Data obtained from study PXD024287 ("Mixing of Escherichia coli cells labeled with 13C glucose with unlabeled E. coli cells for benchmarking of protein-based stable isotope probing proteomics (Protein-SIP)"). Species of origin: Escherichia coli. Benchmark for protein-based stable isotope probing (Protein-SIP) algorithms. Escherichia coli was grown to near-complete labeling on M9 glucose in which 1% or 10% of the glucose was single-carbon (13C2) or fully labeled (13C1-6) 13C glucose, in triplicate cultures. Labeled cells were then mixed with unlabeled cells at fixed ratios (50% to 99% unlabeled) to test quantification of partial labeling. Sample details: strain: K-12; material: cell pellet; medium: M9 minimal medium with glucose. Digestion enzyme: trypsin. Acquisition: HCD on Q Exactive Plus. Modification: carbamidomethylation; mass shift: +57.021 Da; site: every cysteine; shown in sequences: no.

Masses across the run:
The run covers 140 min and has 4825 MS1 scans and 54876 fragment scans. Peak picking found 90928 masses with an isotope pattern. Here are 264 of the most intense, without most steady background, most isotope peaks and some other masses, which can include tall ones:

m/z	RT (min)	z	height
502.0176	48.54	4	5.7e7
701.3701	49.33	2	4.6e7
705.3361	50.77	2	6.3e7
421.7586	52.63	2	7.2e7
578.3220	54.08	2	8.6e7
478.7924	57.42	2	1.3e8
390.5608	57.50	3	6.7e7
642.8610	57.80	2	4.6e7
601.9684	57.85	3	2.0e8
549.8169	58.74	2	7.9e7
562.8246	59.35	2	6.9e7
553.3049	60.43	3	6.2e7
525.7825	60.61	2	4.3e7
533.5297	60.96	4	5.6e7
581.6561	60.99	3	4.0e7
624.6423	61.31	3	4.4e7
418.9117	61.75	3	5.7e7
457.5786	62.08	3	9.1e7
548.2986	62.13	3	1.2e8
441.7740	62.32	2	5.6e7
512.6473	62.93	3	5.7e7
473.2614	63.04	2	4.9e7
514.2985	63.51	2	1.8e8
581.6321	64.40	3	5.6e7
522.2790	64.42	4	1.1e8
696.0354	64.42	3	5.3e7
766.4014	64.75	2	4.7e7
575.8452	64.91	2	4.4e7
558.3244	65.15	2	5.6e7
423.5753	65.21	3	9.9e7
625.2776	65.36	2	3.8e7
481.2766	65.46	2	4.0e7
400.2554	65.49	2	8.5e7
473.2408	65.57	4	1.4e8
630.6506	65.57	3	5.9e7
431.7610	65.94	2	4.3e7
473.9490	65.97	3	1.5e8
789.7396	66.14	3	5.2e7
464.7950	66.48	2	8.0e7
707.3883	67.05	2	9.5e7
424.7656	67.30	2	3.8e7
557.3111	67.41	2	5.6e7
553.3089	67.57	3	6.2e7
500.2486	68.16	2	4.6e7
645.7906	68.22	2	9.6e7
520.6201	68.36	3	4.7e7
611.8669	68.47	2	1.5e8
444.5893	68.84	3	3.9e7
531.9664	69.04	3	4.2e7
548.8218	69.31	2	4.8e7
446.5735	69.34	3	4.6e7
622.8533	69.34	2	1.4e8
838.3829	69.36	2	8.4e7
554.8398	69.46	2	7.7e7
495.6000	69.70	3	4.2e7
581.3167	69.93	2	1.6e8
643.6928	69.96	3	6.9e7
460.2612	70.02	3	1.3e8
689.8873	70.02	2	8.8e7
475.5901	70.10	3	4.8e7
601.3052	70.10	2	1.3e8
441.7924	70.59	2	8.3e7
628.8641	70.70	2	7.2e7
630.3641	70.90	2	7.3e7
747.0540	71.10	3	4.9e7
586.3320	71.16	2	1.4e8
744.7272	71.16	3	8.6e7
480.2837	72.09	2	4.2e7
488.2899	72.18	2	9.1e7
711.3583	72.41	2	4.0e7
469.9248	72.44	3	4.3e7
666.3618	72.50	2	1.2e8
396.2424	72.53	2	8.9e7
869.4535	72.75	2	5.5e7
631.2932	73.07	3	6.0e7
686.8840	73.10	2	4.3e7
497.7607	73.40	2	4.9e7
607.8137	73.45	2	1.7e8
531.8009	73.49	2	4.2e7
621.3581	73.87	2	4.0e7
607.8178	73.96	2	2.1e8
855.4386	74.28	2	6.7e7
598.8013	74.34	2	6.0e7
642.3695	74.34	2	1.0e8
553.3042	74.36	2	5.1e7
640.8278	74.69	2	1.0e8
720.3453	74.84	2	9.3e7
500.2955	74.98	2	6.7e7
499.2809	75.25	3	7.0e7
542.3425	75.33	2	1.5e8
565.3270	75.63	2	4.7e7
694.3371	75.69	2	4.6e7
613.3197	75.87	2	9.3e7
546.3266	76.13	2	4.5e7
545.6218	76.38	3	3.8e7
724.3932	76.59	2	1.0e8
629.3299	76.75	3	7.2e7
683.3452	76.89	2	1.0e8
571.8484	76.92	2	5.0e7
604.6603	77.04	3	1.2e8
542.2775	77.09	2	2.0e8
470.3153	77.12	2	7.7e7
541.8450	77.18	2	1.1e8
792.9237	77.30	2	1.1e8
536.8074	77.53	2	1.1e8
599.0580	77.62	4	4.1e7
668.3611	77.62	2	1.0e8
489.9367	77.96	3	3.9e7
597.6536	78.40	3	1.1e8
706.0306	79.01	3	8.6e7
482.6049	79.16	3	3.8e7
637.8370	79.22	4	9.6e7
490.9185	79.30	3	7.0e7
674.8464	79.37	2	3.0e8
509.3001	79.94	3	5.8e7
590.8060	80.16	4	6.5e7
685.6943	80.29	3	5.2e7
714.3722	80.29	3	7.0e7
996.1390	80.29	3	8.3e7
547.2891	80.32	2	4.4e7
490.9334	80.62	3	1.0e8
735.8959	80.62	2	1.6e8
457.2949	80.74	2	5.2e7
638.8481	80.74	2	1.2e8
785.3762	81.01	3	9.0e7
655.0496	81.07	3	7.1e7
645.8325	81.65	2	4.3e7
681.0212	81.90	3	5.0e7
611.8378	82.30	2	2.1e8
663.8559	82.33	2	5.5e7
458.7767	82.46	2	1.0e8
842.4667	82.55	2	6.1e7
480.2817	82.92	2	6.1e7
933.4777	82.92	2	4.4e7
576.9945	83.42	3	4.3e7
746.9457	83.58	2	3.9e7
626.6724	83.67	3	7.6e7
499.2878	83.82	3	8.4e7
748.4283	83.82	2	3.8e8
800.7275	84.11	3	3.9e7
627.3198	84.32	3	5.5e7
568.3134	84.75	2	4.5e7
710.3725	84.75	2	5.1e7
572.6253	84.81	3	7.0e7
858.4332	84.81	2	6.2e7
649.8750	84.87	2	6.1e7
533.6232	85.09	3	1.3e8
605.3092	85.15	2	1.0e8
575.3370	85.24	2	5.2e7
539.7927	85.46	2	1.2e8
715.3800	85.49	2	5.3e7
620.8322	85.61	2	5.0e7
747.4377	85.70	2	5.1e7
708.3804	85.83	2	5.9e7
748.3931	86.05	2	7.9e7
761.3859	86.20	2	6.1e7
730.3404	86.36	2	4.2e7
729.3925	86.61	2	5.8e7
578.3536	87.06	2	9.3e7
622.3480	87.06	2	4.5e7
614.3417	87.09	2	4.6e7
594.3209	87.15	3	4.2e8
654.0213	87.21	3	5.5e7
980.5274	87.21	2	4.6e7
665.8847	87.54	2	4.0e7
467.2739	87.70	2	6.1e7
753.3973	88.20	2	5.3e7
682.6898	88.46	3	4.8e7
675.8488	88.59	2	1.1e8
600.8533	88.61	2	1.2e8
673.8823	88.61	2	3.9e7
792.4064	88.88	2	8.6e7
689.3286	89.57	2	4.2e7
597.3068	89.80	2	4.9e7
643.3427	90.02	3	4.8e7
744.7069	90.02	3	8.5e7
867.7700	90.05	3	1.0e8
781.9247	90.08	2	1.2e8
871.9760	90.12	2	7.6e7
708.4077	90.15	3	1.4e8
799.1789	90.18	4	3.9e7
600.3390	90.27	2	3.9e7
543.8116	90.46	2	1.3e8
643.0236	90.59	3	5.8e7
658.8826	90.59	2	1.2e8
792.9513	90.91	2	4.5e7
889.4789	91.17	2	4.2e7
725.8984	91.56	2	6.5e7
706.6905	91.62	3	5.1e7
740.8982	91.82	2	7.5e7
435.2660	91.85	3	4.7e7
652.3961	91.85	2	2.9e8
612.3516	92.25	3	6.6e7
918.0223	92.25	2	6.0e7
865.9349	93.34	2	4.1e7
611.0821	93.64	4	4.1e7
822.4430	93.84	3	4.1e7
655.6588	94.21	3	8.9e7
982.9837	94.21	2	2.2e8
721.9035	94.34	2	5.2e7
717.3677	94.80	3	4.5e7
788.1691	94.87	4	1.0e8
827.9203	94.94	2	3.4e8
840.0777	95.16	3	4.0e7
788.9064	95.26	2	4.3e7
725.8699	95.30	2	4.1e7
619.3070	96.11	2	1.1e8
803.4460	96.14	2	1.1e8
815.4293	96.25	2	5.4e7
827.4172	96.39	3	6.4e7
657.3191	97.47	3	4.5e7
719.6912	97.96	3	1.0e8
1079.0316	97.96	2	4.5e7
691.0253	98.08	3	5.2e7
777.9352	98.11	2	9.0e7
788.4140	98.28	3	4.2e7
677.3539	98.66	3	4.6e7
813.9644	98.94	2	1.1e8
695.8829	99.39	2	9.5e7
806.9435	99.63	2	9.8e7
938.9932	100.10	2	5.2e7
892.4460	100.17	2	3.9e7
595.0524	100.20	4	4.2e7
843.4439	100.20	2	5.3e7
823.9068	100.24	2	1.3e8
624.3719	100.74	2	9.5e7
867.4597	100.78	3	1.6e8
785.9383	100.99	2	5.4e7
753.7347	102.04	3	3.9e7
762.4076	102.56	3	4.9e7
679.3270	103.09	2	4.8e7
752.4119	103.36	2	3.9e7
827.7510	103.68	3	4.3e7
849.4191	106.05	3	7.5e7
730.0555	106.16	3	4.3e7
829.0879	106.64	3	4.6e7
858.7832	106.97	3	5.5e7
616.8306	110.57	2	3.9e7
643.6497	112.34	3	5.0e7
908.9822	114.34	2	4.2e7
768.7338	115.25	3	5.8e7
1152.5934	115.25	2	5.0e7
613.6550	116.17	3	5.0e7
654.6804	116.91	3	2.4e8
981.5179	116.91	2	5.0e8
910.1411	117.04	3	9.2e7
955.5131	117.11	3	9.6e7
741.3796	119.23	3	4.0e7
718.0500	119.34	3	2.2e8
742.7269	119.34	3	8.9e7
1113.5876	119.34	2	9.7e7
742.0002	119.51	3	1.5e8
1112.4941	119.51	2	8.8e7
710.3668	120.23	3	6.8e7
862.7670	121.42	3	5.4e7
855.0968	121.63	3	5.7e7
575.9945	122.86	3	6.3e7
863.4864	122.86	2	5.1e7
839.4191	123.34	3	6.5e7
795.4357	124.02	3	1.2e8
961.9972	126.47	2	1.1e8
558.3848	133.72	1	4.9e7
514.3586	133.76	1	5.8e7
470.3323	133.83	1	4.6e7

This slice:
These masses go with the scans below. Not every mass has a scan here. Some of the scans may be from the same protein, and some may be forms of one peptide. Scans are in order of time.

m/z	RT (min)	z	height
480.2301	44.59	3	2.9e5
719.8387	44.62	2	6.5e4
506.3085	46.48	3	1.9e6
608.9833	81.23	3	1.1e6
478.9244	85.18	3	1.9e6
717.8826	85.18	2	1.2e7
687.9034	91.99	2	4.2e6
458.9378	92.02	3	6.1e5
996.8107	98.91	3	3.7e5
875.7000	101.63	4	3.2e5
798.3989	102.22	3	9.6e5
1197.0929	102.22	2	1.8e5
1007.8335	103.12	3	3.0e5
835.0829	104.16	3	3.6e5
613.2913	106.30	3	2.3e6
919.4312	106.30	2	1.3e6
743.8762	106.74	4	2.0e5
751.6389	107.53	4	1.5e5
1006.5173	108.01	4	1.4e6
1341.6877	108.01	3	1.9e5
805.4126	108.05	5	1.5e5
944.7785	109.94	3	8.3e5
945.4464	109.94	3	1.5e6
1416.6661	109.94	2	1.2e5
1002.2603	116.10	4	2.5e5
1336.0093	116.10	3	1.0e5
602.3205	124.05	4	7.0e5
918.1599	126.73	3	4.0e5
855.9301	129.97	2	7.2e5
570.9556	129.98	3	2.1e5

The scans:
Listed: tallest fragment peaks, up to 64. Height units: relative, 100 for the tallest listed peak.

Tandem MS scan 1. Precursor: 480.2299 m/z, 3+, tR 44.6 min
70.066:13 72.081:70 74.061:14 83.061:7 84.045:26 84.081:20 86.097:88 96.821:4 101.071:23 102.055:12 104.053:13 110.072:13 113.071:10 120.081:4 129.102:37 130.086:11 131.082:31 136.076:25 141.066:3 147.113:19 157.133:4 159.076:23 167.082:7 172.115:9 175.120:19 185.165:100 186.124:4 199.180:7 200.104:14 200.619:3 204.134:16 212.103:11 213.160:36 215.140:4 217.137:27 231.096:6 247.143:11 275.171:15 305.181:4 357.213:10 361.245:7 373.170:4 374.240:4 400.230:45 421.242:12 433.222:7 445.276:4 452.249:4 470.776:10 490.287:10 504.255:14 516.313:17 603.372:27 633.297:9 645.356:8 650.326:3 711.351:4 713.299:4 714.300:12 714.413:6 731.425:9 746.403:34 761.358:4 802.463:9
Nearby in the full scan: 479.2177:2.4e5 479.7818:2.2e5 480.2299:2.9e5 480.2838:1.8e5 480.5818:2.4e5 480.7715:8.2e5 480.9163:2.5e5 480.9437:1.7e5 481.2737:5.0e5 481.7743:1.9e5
Annotation: P immonium 70.066; E-H2O immonium 84.045; Q immonium 101.071; E immonium 102.055; F immonium 120.081; Y immonium 136.076; y(1) 175.120; y(3)²⁺ 200.619; y(3) 400.230; b(3) 433.222; b(4) 504.255; b(5) 633.297; b(6) 761.358
Matches:
* RFEAEQYDPQR (90%)
From: NADPH-dependent ferric-chelate reductase (yqjH, Q46871)
Likely co-fragmented peptide: VLTEAAVAGK, 2+, precursor 479.78. Ions: y(1) 147.113; y(2) 204.134; b(2) 213.160; y(3) 275.171; y(4) 374.240; y(5) 445.276; y(6) 516.313; y(7) 645.356; y(8) 746.403

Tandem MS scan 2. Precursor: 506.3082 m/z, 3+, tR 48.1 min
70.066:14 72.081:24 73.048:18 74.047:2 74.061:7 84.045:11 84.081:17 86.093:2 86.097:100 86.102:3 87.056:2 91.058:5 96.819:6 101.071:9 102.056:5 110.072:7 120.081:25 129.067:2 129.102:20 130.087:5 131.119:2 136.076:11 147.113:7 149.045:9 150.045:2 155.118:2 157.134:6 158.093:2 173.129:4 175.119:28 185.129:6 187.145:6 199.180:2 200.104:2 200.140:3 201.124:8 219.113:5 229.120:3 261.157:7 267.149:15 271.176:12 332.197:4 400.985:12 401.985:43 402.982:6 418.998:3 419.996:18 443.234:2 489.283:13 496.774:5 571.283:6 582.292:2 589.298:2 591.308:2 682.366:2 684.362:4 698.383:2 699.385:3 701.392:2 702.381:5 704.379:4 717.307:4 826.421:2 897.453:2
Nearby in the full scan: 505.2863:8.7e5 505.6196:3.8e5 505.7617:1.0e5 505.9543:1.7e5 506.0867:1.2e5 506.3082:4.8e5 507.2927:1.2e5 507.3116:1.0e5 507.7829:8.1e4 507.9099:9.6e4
Annotation: no assignments
Matches: no reliable match

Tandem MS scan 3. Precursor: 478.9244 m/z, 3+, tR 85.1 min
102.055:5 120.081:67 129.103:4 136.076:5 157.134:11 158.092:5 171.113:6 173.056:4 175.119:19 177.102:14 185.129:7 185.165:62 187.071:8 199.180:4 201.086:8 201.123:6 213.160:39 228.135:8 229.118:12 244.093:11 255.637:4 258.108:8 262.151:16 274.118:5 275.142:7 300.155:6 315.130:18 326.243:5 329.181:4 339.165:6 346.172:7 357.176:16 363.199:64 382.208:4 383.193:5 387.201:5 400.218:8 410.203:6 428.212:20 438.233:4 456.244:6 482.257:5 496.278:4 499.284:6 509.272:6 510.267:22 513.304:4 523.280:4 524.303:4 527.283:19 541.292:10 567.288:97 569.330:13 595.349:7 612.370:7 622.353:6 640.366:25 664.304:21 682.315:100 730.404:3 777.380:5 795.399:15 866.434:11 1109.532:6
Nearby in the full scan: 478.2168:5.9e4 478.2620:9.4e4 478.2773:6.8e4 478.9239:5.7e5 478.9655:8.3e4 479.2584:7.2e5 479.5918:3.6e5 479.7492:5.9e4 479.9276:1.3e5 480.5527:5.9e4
Annotation: E immonium 102.055; F immonium 120.081; int AL-CO 157.134; y(1)-NH3 158.092; int LG 171.113; int DG 173.056; y(1) 175.119; int AL 185.129; a(2) 185.165; int GE 187.071; int EA 201.086; int LD-CO 201.123; b(2) 213.160; int LGG 228.135; int LD 229.118; int GGE 244.093; y(4)²⁺ 255.637; int GEA 258.108; y(2) 262.151; y(5)-H2O²⁺ 275.142; int ALD 300.155; int GGEA 315.130; b(3) 326.243; y(3)-NH3 346.172; int LGGE 357.176; y(3) 363.199; y(4) 510.267; y(5) 567.288; b(6) 569.330; a(7) 612.370; b(7)-H2O 622.353; b(7) 640.366; y(6)-H2O 664.304; y(6) 682.315; y(7) 795.399; y(8) 866.434; y(11) 1109.532
Matches:
* IVLGGEALDGFTSR (99%)
From: NADPH-dependent ferric-chelate reductase (yqjH, Q46871)

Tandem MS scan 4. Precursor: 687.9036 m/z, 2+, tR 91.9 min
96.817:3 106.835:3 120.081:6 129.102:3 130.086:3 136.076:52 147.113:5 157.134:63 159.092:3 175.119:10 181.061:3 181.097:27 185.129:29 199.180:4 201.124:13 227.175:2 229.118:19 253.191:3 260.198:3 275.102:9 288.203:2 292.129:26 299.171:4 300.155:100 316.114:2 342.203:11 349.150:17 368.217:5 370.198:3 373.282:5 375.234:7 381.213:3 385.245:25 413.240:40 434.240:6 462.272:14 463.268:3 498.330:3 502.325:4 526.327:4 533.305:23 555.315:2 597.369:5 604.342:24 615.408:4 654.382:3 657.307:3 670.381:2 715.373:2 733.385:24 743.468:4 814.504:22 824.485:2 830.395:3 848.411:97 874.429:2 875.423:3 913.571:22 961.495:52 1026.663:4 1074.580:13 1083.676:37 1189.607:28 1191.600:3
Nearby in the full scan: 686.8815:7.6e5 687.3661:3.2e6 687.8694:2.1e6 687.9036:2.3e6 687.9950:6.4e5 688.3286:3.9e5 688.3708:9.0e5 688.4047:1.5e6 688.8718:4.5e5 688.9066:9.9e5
Annotation: y(1)-H2O 129.102; y(1)-NH3 130.086; Y immonium 136.076; y(1) 147.113; y(2) 260.198; b(2)-NH3 275.102; b(2) 292.129; int QGL 299.171; b(3) 349.150; y(3) 373.282; y(4) 502.325; y(11)-H2O²⁺ 597.369; y(5) 615.408; y(6) 743.468; y(7) 814.504; y(8) 913.571; y(9) 1026.663; y(10) 1083.676
Matches:
* YQGLVAQIELLK (99%)
From: Chaperedoxin (cnoX, P77395)

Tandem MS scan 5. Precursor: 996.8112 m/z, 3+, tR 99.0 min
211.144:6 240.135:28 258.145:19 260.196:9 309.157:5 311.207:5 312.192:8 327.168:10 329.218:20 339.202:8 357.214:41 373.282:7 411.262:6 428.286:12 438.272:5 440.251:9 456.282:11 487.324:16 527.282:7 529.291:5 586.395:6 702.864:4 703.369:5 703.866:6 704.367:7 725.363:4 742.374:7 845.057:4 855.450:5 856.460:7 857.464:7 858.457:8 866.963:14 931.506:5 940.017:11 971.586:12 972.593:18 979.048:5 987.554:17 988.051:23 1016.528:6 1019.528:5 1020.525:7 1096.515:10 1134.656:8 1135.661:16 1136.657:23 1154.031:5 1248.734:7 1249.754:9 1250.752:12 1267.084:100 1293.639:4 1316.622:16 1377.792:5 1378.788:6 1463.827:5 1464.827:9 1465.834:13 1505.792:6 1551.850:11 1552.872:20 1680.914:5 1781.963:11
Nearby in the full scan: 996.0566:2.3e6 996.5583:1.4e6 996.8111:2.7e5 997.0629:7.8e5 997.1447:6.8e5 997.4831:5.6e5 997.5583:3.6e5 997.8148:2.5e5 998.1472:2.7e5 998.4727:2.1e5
Annotation: b(3)-H2O 240.135; b(3) 258.145; a(4) 329.218; b(4)-H2O 339.202; b(4) 357.214; a(5) 428.286; b(5)-H2O 438.272; b(5) 456.282; y(9) 1016.528; y(18)²⁺ 1096.515; y(19)²⁺ 1154.031; y(21)²⁺ 1267.084; y(22)²⁺ 1316.622
Matches:
* GSLVVPEDYAYQLYVCDESGMPALRR (60%)
From: NADPH-dependent ferric-chelate reductase (yqjH, Q46871), if the peptide is right

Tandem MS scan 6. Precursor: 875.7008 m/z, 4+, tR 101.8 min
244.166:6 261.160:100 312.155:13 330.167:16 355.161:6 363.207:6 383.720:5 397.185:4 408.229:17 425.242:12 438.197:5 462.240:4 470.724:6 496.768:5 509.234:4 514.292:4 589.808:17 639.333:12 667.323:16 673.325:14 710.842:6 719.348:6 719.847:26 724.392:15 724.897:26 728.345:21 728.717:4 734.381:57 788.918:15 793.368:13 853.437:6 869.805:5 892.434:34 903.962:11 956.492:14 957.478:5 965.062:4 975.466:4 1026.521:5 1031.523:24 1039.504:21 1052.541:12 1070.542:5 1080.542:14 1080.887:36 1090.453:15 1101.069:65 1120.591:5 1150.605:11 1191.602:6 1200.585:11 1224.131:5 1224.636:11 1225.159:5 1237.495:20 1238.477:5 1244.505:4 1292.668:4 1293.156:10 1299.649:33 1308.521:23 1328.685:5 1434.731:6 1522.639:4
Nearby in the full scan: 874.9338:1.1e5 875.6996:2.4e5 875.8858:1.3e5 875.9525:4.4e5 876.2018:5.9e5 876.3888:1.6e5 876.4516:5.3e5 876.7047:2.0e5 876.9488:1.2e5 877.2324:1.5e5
Annotation: b(2) 261.160; y(7)²⁺ 383.720; b(3) 408.229; int PQPD 438.197; y(9)²⁺ 496.768; int PQPDA 509.234; y(10)²⁺ 589.808; y(11)²⁺ 639.333; int PDAHFV 667.323; y(13)²⁺ 724.392; y(13)²⁺ isotope 724.897; y(20)³⁺ 734.381; y(14)²⁺ 788.918; y(15)²⁺ 853.437; y(16)²⁺ 903.962; y(26)³⁺ 956.492; y(28)³⁺ 1031.523; y(19)²⁺ 1052.541; y(29)³⁺ 1080.542; y(20)²⁺ 1101.069; y(21)²⁺ 1150.605; b(10) 1200.585; y(22)²⁺ 1224.131; y(22)²⁺ isotope 1224.636; y(23)²⁺ 1292.668; b(11) 1299.649
Matches:
* LFFPQPDAHFVPPTVTEEGIVWPEGPRPPSR (99%)
From: NADPH-dependent ferric-chelate reductase (yqjH, Q46871)
Likely co-fragmented peptide: DITLAM[Oxidation]DCAASEFYK, 2+, precursor 875.89. Ions: b(3) 330.167; y(9) 1090.453; y(10) 1237.495; y(11) 1308.521

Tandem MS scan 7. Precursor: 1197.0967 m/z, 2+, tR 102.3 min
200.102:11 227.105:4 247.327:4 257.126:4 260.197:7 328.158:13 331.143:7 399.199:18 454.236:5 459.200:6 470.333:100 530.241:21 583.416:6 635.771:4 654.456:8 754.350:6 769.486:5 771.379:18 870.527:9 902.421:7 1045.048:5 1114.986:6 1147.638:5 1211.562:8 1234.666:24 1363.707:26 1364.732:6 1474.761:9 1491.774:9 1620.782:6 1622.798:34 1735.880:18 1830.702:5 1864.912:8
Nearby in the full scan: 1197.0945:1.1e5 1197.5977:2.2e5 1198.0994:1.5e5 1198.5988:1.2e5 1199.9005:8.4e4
Annotation: b(2) 200.102; int QQ 257.126; y(2) 260.197; b(3) 328.158; int QAM 331.143; b(4) 399.199; int QQAM 459.200; y(4) 470.333; b(5) 530.241; y(5) 583.416; y(6) 654.456; b(7)-NH3 754.350; y(7) 769.486; b(7) 771.379; y(8) 870.527; b(8) 902.421; y(10) 1147.638; y(11) 1234.666; y(12) 1363.707; y(13)-NH3 1474.761; y(13) 1491.774; y(14) 1622.798; y(15) 1735.880
Matches:
* AQQAMQLMQESNYTDALPLLK (99%)
From: Chaperedoxin (cnoX, P77395)

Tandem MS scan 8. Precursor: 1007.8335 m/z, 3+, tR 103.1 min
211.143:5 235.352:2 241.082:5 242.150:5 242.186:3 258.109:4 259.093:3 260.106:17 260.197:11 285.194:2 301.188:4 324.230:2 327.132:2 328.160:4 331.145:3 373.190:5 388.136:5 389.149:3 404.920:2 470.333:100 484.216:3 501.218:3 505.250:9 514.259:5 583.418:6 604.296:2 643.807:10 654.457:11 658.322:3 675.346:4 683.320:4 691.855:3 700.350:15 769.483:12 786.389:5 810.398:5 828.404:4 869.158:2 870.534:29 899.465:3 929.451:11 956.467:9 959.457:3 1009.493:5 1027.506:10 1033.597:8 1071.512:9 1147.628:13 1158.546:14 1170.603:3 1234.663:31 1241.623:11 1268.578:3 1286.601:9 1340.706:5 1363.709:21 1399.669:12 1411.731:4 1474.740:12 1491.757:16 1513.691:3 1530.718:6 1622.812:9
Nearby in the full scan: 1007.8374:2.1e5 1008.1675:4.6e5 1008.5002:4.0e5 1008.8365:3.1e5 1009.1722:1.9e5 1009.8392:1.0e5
Compared with scan 7, this peptide measures about 628.30 Da heavier. Shared peaks include that scan's y(6), y(7), y(8), y(10), y(11), y(12), y(13) and y(14). Shifted by that mass: scan 7's b(2) to 828.404 (b(7) here), b(3) to 956.467 (b(8) here), b(4) to 1027.506 (b(9) here), b(5) to 1158.546 (b(10) here), b(8) to 1530.718 (b(13) here).
Annotation: int LP 211.143; b(2)-H2O 241.082; int QL 242.150; y(2)-H2O 242.186; int QE 258.109; b(2) 259.093; int MQ 260.106; y(2) 260.197; int LPL 324.230; int AQQ 328.160; int QAM 331.145; int MQL 373.190; b(3) 388.136; int MQE 389.149; y(4) 470.333; b(4) 501.218; b(9)-H2O²⁺ 505.250; b(9)²⁺ 514.259; y(5) 583.418; b(11)²⁺ 643.807; y(6) 654.457; b(6)-NH3 683.320; b(6) 700.350; y(7) 769.483; b(7)-H2O 810.398; b(7) 828.404; y(8) 870.534; b(8) 956.467; b(9)-H2O 1009.493; b(9) 1027.506; y(9) 1033.597; y(10) 1147.628; b(10) 1158.546; y(11) 1234.663; b(11)-H2O 1268.578; b(11) 1286.601; y(12) 1363.709; y(13)-NH3 1474.740; y(13) 1491.757; b(13)-NH3 1513.691; b(13) 1530.718; y(14) 1622.812
Matches:
* EEELKAQQAMQLMQESNYTDALPLLK (99%)
From: Chaperedoxin (cnoX, P77395)

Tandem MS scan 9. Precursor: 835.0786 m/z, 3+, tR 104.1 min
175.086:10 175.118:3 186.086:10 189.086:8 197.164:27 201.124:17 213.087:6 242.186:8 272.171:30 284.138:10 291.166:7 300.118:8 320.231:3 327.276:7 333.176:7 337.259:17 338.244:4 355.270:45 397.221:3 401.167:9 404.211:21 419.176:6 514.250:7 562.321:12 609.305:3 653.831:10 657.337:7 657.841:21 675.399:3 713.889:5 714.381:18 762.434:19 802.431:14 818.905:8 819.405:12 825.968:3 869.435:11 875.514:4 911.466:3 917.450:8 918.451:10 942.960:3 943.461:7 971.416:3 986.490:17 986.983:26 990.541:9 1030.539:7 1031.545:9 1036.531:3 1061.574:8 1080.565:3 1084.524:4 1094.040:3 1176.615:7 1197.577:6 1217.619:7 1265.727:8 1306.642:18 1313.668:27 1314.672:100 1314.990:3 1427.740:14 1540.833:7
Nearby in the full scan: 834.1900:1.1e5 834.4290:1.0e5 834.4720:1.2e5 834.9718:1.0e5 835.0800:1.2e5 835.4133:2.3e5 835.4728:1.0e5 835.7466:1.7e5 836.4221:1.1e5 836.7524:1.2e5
Annotation: b(2) 186.086; y(11)²⁺ 653.831; y(14)²⁺ 802.431; b(9) 971.416; y(18)-H2O²⁺ 1036.531; y(9) 1080.565; y(19)²⁺ 1094.040; b(11) 1197.577; y(11) 1306.642
Matches:
* GQMPEDEIALLPEEYQVESVVK (90%)
From: Ribosomal RNA small subunit methyltransferase G (rsmG, P0A6U7)

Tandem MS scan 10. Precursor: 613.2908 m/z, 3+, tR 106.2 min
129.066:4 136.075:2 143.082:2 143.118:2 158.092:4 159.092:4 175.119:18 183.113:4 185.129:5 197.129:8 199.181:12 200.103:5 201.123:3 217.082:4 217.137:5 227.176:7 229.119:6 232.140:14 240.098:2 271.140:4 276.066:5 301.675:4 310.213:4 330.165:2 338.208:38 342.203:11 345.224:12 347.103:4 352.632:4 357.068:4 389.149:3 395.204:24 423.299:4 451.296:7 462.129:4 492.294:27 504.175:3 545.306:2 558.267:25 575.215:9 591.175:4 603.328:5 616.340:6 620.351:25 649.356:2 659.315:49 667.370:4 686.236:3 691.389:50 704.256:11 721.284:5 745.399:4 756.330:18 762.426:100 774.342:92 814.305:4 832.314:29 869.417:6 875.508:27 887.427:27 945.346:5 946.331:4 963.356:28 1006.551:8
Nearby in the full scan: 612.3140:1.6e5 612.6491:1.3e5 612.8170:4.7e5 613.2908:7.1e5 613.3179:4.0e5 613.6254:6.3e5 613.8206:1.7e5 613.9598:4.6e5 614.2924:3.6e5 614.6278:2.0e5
Annotation: int AA 143.082; y(1)-NH3 158.092; y(1) 175.119; int IA 185.129; int AQ 200.103; a(2) 201.123; b(2) 229.119; int AAQ 271.140; int DC 276.066; y(3) 345.224; int CDA 347.103; b(3) 389.149; int DCDA 462.129; y(4) 492.294; b(4) 504.175; b(5) 575.215; y(5)-NH3 603.328; y(5) 620.351; y(6) 691.389; b(6) 704.256; y(7)-NH3 745.399; y(7) 762.426; b(7)-H2O 814.305; b(7) 832.314; y(8) 875.508; b(8)-H2O 945.346; b(8)-NH3 946.331; b(8) 963.356; y(9) 1006.551
Matches:
* LDCDAEQMIAAQFGLR (99%)
From: Chaperedoxin (cnoX, P77395)

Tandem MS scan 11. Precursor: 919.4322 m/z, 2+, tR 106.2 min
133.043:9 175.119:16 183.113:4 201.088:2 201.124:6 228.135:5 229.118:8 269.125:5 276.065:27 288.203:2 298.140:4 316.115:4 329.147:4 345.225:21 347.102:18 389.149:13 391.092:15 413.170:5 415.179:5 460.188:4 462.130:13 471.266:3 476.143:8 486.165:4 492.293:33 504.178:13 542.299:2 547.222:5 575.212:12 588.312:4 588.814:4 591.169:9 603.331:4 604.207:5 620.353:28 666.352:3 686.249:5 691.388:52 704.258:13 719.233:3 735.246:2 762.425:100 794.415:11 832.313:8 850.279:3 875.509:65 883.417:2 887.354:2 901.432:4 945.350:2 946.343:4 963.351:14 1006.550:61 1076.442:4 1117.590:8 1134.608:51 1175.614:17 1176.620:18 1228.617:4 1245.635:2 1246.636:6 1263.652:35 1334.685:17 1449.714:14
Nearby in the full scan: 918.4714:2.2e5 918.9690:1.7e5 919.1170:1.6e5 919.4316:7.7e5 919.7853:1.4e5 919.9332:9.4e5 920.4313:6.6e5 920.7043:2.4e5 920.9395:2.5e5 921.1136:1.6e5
Same neutral mass as scan 10, at another charge and at about the same time. The peaks in common include scan 10's y(1), y(3), y(4), y(5), y(6), y(7), y(8) and y(9).
Annotation: C(cam) immonium 133.043; y(1) 175.119; int AE 201.088; a(2) 201.124; b(2) 229.118; int DC 276.065; y(2) 288.203; int DAE 316.115; int AEQ 329.147; y(3) 345.225; int CDA 347.102; b(3) 389.149; int DCD 391.092; int AEQM 460.188; int DCDA 462.130; int CDAE 476.143; b(4)-H2O 486.165; y(4) 492.293; b(4) 504.178; b(5) 575.212; y(5)-NH3 603.331; y(5) 620.353; b(6)-H2O 686.249; y(6) 691.388; b(6) 704.258; y(7) 762.425; b(7) 832.313; y(8) 875.509; b(8)-H2O 945.350; b(8) 963.351; y(9) 1006.550; b(9) 1076.442; y(10)-NH3 1117.590; y(10) 1134.608; y(11)-H2O 1245.635; y(11) 1263.652; y(12) 1334.685; y(13) 1449.714
Matches:
* LDCDAEQMIAAQFGLR (99%)
From: Chaperedoxin (cnoX, P77395)

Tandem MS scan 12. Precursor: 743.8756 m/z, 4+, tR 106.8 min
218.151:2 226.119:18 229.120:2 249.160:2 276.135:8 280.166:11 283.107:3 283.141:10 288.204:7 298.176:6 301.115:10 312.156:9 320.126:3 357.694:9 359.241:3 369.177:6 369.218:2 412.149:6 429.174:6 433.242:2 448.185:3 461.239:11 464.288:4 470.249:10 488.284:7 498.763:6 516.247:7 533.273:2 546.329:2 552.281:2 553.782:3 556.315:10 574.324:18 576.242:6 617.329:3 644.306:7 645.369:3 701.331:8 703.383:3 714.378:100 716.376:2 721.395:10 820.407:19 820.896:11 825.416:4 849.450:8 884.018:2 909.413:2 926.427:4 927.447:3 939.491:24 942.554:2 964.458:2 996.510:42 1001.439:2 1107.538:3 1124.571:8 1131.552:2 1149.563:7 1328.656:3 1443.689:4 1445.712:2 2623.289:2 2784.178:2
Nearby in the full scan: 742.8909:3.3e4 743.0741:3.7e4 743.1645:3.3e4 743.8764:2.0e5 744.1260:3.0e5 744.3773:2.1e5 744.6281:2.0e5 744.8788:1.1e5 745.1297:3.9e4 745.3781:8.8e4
Annotation: int QP 226.119; int FQ 276.135; int PTV-H2O 280.166; int GQP 283.141; y(2) 288.204; int PTV 298.176; int QN[Deamidated]G 301.115; int PVD 312.156; int DGF 320.126; y(6)²⁺ 357.694; y(3) 359.241; int PVDG 369.177; int QN[Deamidated]GQ 429.174; int FQN[Deamidated]G 448.185; y(8)-H2O²⁺ 461.239; b(5)-H2O 464.288; y(8)²⁺ 470.249; y(4) 488.284; y(9)²⁺ 498.763; int PVDGF 516.247; int YLFQ 552.281; y(10)-H2O²⁺ 553.782; int PTVYL 574.324; y(5) 617.329; int PVDGFQ 644.306; y(6) 714.378; int PTVYLF 721.395; y(15)²⁺ 820.407; y(7)-NH3 825.416; y(8) 939.491; y(9) 996.510; y(10)-NH3 1107.538; y(10) 1124.571; y(12) 1328.656; y(13) 1443.689
Matches:
* AIPTVYLFQN[Deamidated]GQPVDGFQGPQPEEAIR (80%)
From: Chaperedoxin (cnoX, P77395), if the peptide is right

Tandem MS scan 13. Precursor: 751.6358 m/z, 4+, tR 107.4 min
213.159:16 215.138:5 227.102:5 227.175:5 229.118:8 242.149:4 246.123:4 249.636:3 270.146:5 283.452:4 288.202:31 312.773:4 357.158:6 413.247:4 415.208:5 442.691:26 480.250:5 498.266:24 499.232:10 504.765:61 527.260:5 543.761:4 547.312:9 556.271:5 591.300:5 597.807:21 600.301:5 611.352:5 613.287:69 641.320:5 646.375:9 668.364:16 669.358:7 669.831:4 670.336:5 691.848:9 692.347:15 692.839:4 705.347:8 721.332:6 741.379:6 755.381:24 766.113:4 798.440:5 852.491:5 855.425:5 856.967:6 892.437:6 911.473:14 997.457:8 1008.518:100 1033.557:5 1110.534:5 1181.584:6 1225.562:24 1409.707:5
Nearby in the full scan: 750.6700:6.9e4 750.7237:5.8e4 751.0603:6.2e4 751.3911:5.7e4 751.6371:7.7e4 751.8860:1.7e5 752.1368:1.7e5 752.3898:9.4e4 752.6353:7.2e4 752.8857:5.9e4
Annotation: int IV 213.159; int II 227.175; int ID 229.118; y(2) 288.202; y(10)²⁺ 504.765; b(10)²⁺ 591.300; y(11)²⁺ 597.807; y(12)²⁺ 641.320; y(13)²⁺ 691.848; y(13)²⁺ isotope 692.347; b(12)²⁺ 705.347; y(14)²⁺ 741.379; y(7) 755.381; y(16)²⁺ 855.425; y(9) 911.473; y(10) 1008.518; b(10) 1181.584; b(12) 1409.707
Matches:
* ALPDEERQEIIDIVTSWPGVSGAHDLR (90%)
From: Cation-efflux pump FieF (fieF, P69381)

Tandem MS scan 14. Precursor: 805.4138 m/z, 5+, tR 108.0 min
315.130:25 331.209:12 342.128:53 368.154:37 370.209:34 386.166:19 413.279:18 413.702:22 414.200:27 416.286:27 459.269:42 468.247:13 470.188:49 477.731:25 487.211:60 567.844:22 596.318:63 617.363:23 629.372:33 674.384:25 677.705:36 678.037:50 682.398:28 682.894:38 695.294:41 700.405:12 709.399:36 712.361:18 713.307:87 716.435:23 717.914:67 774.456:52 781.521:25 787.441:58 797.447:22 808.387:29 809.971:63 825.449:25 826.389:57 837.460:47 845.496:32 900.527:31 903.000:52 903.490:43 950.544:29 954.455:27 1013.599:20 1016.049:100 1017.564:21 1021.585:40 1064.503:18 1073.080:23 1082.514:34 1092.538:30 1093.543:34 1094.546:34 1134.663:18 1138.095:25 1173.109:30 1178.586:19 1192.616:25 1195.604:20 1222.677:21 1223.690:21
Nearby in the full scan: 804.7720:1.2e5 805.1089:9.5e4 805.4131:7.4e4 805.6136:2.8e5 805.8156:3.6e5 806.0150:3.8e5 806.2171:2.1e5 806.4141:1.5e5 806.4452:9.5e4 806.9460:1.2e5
Annotation: int AEN 315.130; y(3) 331.209; int PED 342.128; b(4)-H2O 368.154; int IQQ 370.209; b(4) 386.166; int VAEN 414.200; y(4) 459.269; int PEIQ 468.247; b(5)-NH3 470.188; b(5) 487.211; y(10)²⁺ 567.844; y(5) 596.318; y(19)³⁺ 677.705; y(19)³⁺ isotope 678.037; y(12)²⁺ 682.398; y(12)²⁺ isotope 682.894; b(7)-H2O 695.294; y(6) 709.399; b(7) 713.307; y(13)²⁺ 717.914; y(14)²⁺ 774.456; b(8)-H2O 808.387; y(15)²⁺ 809.971; b(8) 826.389; y(7) 837.460; y(16)²⁺ 845.496; y(17)²⁺ 903.000; y(8) 950.544; b(9) 954.455; y(19)²⁺ 1016.049; y(9) 1021.585; b(10)-H2O 1064.503; y(20)²⁺ 1073.080; b(10) 1082.514; y(10) 1134.663; y(22)²⁺ 1173.109; b(11)-NH3 1178.586; b(11) 1195.604
Matches:
* QAADTPEIQQLQQQVAENPEDAALATQLALQLHQVGR (99%)
From: Chaperedoxin (cnoX, P77395)

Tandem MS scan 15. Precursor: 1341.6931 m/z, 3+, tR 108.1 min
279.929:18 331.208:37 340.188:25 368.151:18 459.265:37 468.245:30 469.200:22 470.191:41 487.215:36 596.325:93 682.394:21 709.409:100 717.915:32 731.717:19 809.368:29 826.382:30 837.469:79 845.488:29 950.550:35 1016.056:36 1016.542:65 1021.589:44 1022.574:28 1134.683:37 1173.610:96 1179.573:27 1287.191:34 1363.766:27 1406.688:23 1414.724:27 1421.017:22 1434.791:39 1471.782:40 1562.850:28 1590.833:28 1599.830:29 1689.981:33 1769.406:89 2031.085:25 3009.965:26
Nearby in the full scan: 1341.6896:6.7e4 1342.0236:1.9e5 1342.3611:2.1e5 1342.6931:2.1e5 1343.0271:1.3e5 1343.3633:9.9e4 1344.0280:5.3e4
Same neutral mass as scan 14, in a different charge state and at about the same time. Shared peaks include that scan's y(7), y(8), y(9), y(10), y(12)²⁺, y(13)²⁺, y(16)²⁺ and y(19)²⁺.
Annotation: y(3) 331.208; int PEI 340.188; b(4)-H2O 368.151; y(4) 459.265; int PEIQ 468.245; b(5)-H2O 469.200; b(5)-NH3 470.191; b(5) 487.215; y(5) 596.325; y(12)²⁺ 682.394; y(6) 709.409; y(13)²⁺ 717.915; b(8)-NH3 809.368; b(8) 826.382; y(7) 837.469; y(16)²⁺ 845.488; y(8) 950.550; y(19)²⁺ 1016.056; y(9) 1021.589; y(10) 1134.683; y(12) 1363.766; y(26)²⁺ 1414.724; y(13) 1434.791; y(29)-NH3²⁺ 1590.833; y(16) 1689.981; y(19) 2031.085
Matches:
* QAADTPEIQQLQQQVAENPEDAALATQLALQLHQVGR (90%)
From: Chaperedoxin (cnoX, P77395)

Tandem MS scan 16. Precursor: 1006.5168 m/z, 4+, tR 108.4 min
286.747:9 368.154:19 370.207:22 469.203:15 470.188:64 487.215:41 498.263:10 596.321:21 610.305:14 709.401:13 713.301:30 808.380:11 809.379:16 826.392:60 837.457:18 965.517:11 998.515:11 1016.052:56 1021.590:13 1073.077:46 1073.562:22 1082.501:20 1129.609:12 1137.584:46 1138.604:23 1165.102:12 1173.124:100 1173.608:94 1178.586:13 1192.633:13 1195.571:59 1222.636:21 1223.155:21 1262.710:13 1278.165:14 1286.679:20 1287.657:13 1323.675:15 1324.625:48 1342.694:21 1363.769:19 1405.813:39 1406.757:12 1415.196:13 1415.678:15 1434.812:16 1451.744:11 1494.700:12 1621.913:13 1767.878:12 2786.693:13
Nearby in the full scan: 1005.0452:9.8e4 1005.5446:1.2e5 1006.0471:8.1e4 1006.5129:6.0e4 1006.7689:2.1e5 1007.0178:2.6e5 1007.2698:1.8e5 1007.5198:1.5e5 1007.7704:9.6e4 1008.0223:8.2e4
Same neutral mass as scan 14, in a different charge state and at about the same time. Shared peaks include that scan's b(10), y(5), y(6), y(7), y(9), y(19)²⁺, y(20)²⁺ and y(22)²⁺.
Annotation: b(4)-H2O 368.154; int IQQ 370.207; b(5)-H2O 469.203; b(5)-NH3 470.188; b(5) 487.215; int QQLQ 498.263; y(5) 596.321; y(6) 709.401; b(7) 713.301; b(8)-H2O 808.380; b(8)-NH3 809.379; b(8) 826.392; y(7) 837.457; y(19)²⁺ 1016.052; y(9) 1021.590; y(20)²⁺ 1073.077; b(10) 1082.501; y(21)²⁺ 1137.584; y(22)²⁺ 1173.124; b(11)-NH3 1178.586; b(11) 1195.571; y(23)²⁺ 1222.636; y(11) 1262.710; y(24)-NH3²⁺ 1278.165; y(24)²⁺ 1286.679; b(12) 1323.675; y(12) 1363.769; y(13) 1434.812
Matches:
* QAADTPEIQQLQQQVAENPEDAALATQLALQLHQVGR (99%)
From: Chaperedoxin (cnoX, P77395)

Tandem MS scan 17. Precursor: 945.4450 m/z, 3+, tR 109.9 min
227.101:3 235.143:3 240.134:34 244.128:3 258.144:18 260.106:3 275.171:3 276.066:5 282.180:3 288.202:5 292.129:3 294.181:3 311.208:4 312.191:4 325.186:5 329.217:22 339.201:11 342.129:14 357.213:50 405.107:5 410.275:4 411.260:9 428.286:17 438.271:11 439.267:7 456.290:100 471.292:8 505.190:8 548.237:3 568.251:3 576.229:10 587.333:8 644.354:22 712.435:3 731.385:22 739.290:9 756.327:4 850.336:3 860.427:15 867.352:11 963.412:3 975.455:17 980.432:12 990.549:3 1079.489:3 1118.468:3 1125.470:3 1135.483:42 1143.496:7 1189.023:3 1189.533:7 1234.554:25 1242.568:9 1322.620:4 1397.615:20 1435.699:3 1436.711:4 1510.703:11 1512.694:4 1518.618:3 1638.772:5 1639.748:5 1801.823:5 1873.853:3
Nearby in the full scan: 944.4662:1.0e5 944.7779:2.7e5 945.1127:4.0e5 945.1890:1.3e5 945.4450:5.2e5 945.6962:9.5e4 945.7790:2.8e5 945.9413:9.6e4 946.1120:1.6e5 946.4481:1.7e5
Annotation: int PE 227.101; b(3)-H2O 240.134; b(3) 258.144; int VC 260.106; int CD 276.066; int PAL 282.180; y(2) 288.202; int YQ 292.129; a(4) 329.217; b(4)-H2O 339.201; int PED 342.129; b(4) 357.213; int CDE 405.107; b(5)-H2O 438.271; y(4)-NH3 439.267; int PEDY 505.190; y(10)²⁺ 568.251; int PEDYA 576.229; y(5) 587.333; y(6) 644.354; y(7) 731.385; int PEDYAY 739.290; y(8) 860.427; y(9) 975.455; y(10)-NH3 1118.468; y(10) 1135.483; y(20)²⁺ 1189.023; y(20)²⁺ isotope 1189.533; y(11) 1234.554; b(12) 1322.620; y(12) 1397.615; b(13) 1435.699; b(13) isotope 1436.711; y(13) 1510.703; y(14) 1638.772; y(15) 1801.823
Matches:
* GSLVVPEDYAYQLYVCDESGMPALR picked at isotope +2 (99%)
From: NADPH-dependent ferric-chelate reductase (yqjH, Q46871)

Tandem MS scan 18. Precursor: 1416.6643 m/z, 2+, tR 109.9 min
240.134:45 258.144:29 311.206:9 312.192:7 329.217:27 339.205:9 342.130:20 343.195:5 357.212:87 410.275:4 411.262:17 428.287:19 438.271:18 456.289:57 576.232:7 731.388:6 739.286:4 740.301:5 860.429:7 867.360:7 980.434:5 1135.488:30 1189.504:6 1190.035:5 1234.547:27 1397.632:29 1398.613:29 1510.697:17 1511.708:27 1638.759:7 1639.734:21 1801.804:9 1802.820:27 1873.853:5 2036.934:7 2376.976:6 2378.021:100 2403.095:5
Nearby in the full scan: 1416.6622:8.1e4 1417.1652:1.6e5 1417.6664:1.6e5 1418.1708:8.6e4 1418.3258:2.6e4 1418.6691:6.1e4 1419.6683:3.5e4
Annotation: b(3)-H2O 240.134; b(3) 258.144; a(4) 329.217; b(4)-H2O 339.205; int PED 342.130; b(4) 357.212; a(5) 428.287; b(5)-H2O 438.271; b(5) 456.289; int PEDYA 576.232; y(7) 731.388; y(8) 860.429; y(10) 1135.488; y(11) 1234.547; y(12) 1397.632; y(13) 1510.697; y(13) isotope 1511.708; y(14) 1638.759; y(15) 1801.804
Matches:
* GSLVVPEDYAYQLYVCDESGMPALR (90%)
From: NADPH-dependent ferric-chelate reductase (yqjH, Q46871)

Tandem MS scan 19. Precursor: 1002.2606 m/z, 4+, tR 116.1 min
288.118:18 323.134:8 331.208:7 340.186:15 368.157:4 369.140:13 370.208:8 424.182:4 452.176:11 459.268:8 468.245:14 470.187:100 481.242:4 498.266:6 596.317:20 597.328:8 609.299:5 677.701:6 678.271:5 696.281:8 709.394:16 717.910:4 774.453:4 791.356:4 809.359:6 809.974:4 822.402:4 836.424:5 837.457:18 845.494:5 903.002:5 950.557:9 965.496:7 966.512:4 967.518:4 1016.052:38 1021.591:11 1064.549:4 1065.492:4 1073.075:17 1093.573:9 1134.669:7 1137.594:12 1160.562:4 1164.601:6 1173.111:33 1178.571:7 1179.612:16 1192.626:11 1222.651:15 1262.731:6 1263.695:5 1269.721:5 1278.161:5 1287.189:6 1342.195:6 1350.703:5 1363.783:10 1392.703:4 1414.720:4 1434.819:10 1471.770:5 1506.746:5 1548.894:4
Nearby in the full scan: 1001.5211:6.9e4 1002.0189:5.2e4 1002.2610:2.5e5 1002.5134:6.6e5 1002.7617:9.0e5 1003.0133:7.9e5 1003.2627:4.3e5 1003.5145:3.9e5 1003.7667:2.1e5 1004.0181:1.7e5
Relative to scan 14, this peptide measures about 17.02 Da lighter. The peaks in common include scan 14's y(14)²⁺, y(15)²⁺, y(16)²⁺, y(17)²⁺, y(19)²⁺, y(19)³⁺, y(20)²⁺ and y(22)²⁺. Moved by the same mass: that scan's b(4) to 369.140, b(5) to 470.187, b(7) to 696.281, b(8) to 809.359, b(10) to 1065.492.
Annotation: int ADT 288.118; y(3) 331.208; int PEI 340.186; b(4) 369.140; int IQQ 370.208; b(5)-H2O 452.176; y(4) 459.268; int PEIQ 468.245; b(5) 470.187; int QQLQ 498.266; y(5) 596.317; y(19)³⁺ 677.701; b(7)-H2O 678.271; b(7) 696.281; y(13)-NH3²⁺ 709.394; y(13)²⁺ 717.910; y(14)²⁺ 774.453; b(8)-H2O 791.356; b(8) 809.359; y(15)²⁺ 809.974; y(7) 837.457; y(16)²⁺ 845.494; y(17)²⁺ 903.002; y(8) 950.557; y(18)²⁺ 967.518; y(19)²⁺ 1016.052; y(9) 1021.591; y(20)-NH3²⁺ 1064.549; b(10) 1065.492; y(20)²⁺ 1073.075; y(10) 1134.669; y(21)²⁺ 1137.594; b(11)-H2O 1160.562; y(22)-NH3²⁺ 1164.601; y(22)²⁺ 1173.111; b(11) 1178.571; y(32)³⁺ 1179.612; y(23)²⁺ 1222.651; y(11) 1262.731; y(24)-NH3²⁺ 1278.161; y(25)-NH3²⁺ 1342.195; y(25)²⁺ 1350.703; y(12) 1363.783; y(26)²⁺ 1414.720; y(13) 1434.819
Matches:
* [Gln->pyro-Glu]-QAADTPEIQQLQQQVAENPEDAALATQLALQLHQVGR (99%)
From: Chaperedoxin (cnoX, P77395)

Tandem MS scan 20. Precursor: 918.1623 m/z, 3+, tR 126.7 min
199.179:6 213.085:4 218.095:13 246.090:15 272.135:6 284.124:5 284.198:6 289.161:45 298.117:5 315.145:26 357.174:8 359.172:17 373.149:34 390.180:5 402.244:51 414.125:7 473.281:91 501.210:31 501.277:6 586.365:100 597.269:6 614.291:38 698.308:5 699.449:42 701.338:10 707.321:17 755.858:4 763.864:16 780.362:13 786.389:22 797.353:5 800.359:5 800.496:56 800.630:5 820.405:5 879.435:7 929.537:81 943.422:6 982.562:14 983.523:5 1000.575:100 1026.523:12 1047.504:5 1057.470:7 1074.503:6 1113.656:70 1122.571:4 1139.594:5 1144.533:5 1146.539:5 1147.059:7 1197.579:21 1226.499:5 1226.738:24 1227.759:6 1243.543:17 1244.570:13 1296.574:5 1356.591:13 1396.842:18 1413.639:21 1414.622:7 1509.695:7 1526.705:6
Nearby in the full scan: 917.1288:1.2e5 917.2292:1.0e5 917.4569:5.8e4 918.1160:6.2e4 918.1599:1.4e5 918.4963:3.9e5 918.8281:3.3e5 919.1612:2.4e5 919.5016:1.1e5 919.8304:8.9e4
Annotation: y(2)-NH3 272.135; int IGL 284.198; y(2) 289.161; int WQ 315.145; int GEIG 357.174; b(3) 373.149; y(3) 402.244; y(4) 473.281; b(4) 501.210; y(5) 586.365; b(5)-NH3 597.269; b(5) 614.291; y(6) 699.449; b(7)-H2O 797.353; y(7) 800.496; y(8) 929.537; b(8) 943.422; y(9)-H2O 982.562; y(9) 1000.575; b(9) 1057.470; y(10) 1113.656; b(11)-NH3 1226.499; y(11) 1226.738; b(11) 1243.543; y(13) 1396.842; b(13) 1413.639; b(14)-NH3 1509.695; b(14) 1526.705
Matches:
* DAWQLSNQNGEIGLLLAETLIALNR (99%)
From: Chaperedoxin (cnoX, P77395)

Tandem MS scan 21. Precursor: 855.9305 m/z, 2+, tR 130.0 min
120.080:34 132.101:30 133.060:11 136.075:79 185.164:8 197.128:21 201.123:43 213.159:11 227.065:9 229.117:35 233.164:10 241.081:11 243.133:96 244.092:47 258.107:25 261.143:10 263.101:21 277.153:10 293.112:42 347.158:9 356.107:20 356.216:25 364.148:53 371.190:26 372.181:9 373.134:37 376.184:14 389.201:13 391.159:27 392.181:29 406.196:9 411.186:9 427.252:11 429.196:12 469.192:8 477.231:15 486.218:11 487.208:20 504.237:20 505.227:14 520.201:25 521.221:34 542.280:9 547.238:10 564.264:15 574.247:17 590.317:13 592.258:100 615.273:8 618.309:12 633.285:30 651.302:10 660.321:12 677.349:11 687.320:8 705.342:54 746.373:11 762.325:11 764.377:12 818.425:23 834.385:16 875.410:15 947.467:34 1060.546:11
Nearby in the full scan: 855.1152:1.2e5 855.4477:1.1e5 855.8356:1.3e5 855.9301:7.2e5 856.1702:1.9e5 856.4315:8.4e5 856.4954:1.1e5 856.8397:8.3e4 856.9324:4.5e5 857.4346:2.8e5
Annotation: F immonium 120.080; y(1) 132.101; Y immonium 136.075; a(2) 201.123; b(2) 229.117; y(2)-H2O 243.133; int DQ 244.092; int QE 258.107; y(2) 261.143; int FD 263.101; int LY 277.153; int YE 293.112; int ILE 356.216; int YEA 364.148; y(3)-H2O 371.190; int DQE 373.134; int LFD 376.184; y(3) 389.201; int FDQ 391.159; b(3) 392.181; int LYE 406.196; int EAIL 427.252; int LYEA 477.231; y(4)-H2O 486.218; int ELFD 505.227; int FDQE 520.201; b(4) 521.221; a(5) 564.264; b(5)-H2O 574.247; b(5) 592.258; y(5)-H2O 633.285; y(5) 651.302; a(6) 677.349; b(6) 705.342; y(6)-H2O 746.373; y(6) 764.377; b(7) 818.425; y(7)-H2O 875.410; b(8) 947.467; b(9) 1060.546
Matches:
* DLYEAILELFDQEL (99%)
From: Arginine repressor (argR, P0A6D1)

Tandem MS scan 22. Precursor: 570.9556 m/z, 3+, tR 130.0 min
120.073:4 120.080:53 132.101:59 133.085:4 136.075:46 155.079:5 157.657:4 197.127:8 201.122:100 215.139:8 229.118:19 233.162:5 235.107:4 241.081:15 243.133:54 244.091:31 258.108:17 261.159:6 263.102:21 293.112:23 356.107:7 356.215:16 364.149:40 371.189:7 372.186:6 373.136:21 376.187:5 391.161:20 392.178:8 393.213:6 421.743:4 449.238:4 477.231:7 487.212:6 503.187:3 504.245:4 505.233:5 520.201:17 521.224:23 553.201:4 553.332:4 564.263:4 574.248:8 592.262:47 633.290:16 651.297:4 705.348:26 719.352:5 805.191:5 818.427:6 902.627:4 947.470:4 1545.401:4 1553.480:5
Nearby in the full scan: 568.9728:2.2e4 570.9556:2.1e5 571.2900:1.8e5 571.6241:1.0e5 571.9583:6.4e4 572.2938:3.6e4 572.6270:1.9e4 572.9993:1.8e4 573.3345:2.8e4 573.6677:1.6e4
The same neutral mass as scan 21, in a different charge state and at about the same time. The peaks in common include that scan's b(3), b(4), b(5), b(6), b(7), b(8), y(1) and y(5).
Annotation: F immonium 120.080; y(1) 132.101; Y immonium 136.075; a(2) 201.122; b(2) 229.118; int LF-CO 233.162; int FD-CO 235.107; y(2)-H2O 243.133; int DQ 244.091; int QE 258.108; int LF 261.159; int FD 263.102; int YE 293.112; int ILE 356.215; int YEA 364.149; y(3)-H2O 371.189; int DQE 373.136; int LFD 376.187; int FDQ 391.161; b(3) 392.178; int LYEA 477.231; int LFDQ 504.245; int FDQE 520.201; b(4) 521.224; a(5) 564.263; b(5)-H2O 574.248; b(5) 592.262; y(5)-H2O 633.290; y(5) 651.297; b(6) 705.348; b(7) 818.427; b(8) 947.470
Matches:
* DLYEAILELFDQEL (99%)
From: Arginine repressor (argR, P0A6D1)

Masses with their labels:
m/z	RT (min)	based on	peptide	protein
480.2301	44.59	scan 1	RFEAEQYDPQR	yqjH
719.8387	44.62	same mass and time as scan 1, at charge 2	RFEAEQYDPQR	yqjH
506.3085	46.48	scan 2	not assigned	-
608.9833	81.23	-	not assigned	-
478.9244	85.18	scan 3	IVLGGEALDGFTSR	yqjH
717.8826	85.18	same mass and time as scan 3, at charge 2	IVLGGEALDGFTSR	yqjH
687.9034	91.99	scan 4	YQGLVAQIELLK	cnoX
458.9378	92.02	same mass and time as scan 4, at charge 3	YQGLVAQIELLK	cnoX
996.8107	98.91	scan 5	GSLVVPEDYAYQLYVCDESGMPALRR (uncertain)	yqjH, if the peptide is right
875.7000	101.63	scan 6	LFFPQPDAHFVPPTVTEEGIVWPEGPRPPSR	yqjH
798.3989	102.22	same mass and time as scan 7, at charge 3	AQQAMQLMQESNYTDALPLLK	cnoX
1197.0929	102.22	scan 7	AQQAMQLMQESNYTDALPLLK	cnoX
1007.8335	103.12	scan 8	EEELKAQQAMQLMQESNYTDALPLLK	cnoX
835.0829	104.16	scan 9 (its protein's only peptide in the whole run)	GQMPEDEIALLPEEYQVESVVK	rsmG (rests on one peptide)
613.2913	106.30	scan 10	LDCDAEQMIAAQFGLR	cnoX
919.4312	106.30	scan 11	LDCDAEQMIAAQFGLR	cnoX
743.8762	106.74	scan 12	AIPTVYLFQN[Deamidated]GQPVDGFQGPQPEEAIR (uncertain)	cnoX, if the peptide is right
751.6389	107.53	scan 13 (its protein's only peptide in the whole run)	ALPDEERQEIIDIVTSWPGVSGAHDLR	fieF (rests on one peptide)
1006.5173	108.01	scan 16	QAADTPEIQQLQQQVAENPEDAALATQLALQLHQVGR	cnoX
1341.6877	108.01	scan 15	QAADTPEIQQLQQQVAENPEDAALATQLALQLHQVGR	cnoX
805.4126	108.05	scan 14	QAADTPEIQQLQQQVAENPEDAALATQLALQLHQVGR	cnoX
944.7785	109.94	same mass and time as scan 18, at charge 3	GSLVVPEDYAYQLYVCDESGMPALR	yqjH
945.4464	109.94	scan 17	GSLVVPEDYAYQLYVCDESGMPALR picked at isotope +2	yqjH
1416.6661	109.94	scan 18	GSLVVPEDYAYQLYVCDESGMPALR	yqjH
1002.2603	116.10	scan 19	[Gln->pyro-Glu]-QAADTPEIQQLQQQVAENPEDAALATQLALQLHQVGR	cnoX
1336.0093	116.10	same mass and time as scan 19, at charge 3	[Gln->pyro-Glu]-QAADTPEIQQLQQQVAENPEDAALATQLALQLHQVGR	cnoX
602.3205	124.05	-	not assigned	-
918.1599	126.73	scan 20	DAWQLSNQNGEIGLLLAETLIALNR	cnoX
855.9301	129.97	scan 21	DLYEAILELFDQEL	argR
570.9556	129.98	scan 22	DLYEAILELFDQEL	argR

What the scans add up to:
- Scans 1, 3, 6, 17 and 18: 4 peptides of NADPH-dependent ferric-chelate reductase (yqjH, Q46871). These scans cover residues 35-48, 56-86, 131-155 and 234-244 of its 254 residues. Scan 5 may belong here too.
- Scans 4, 7, 8, 10, 11, 14, 15, 16, 19 and 20: 6 peptides of Chaperedoxin (cnoX, P77395). These scans cover residues 61-76, 113-163 and 183-231 of its 284 residues. Scan 12 may belong here too.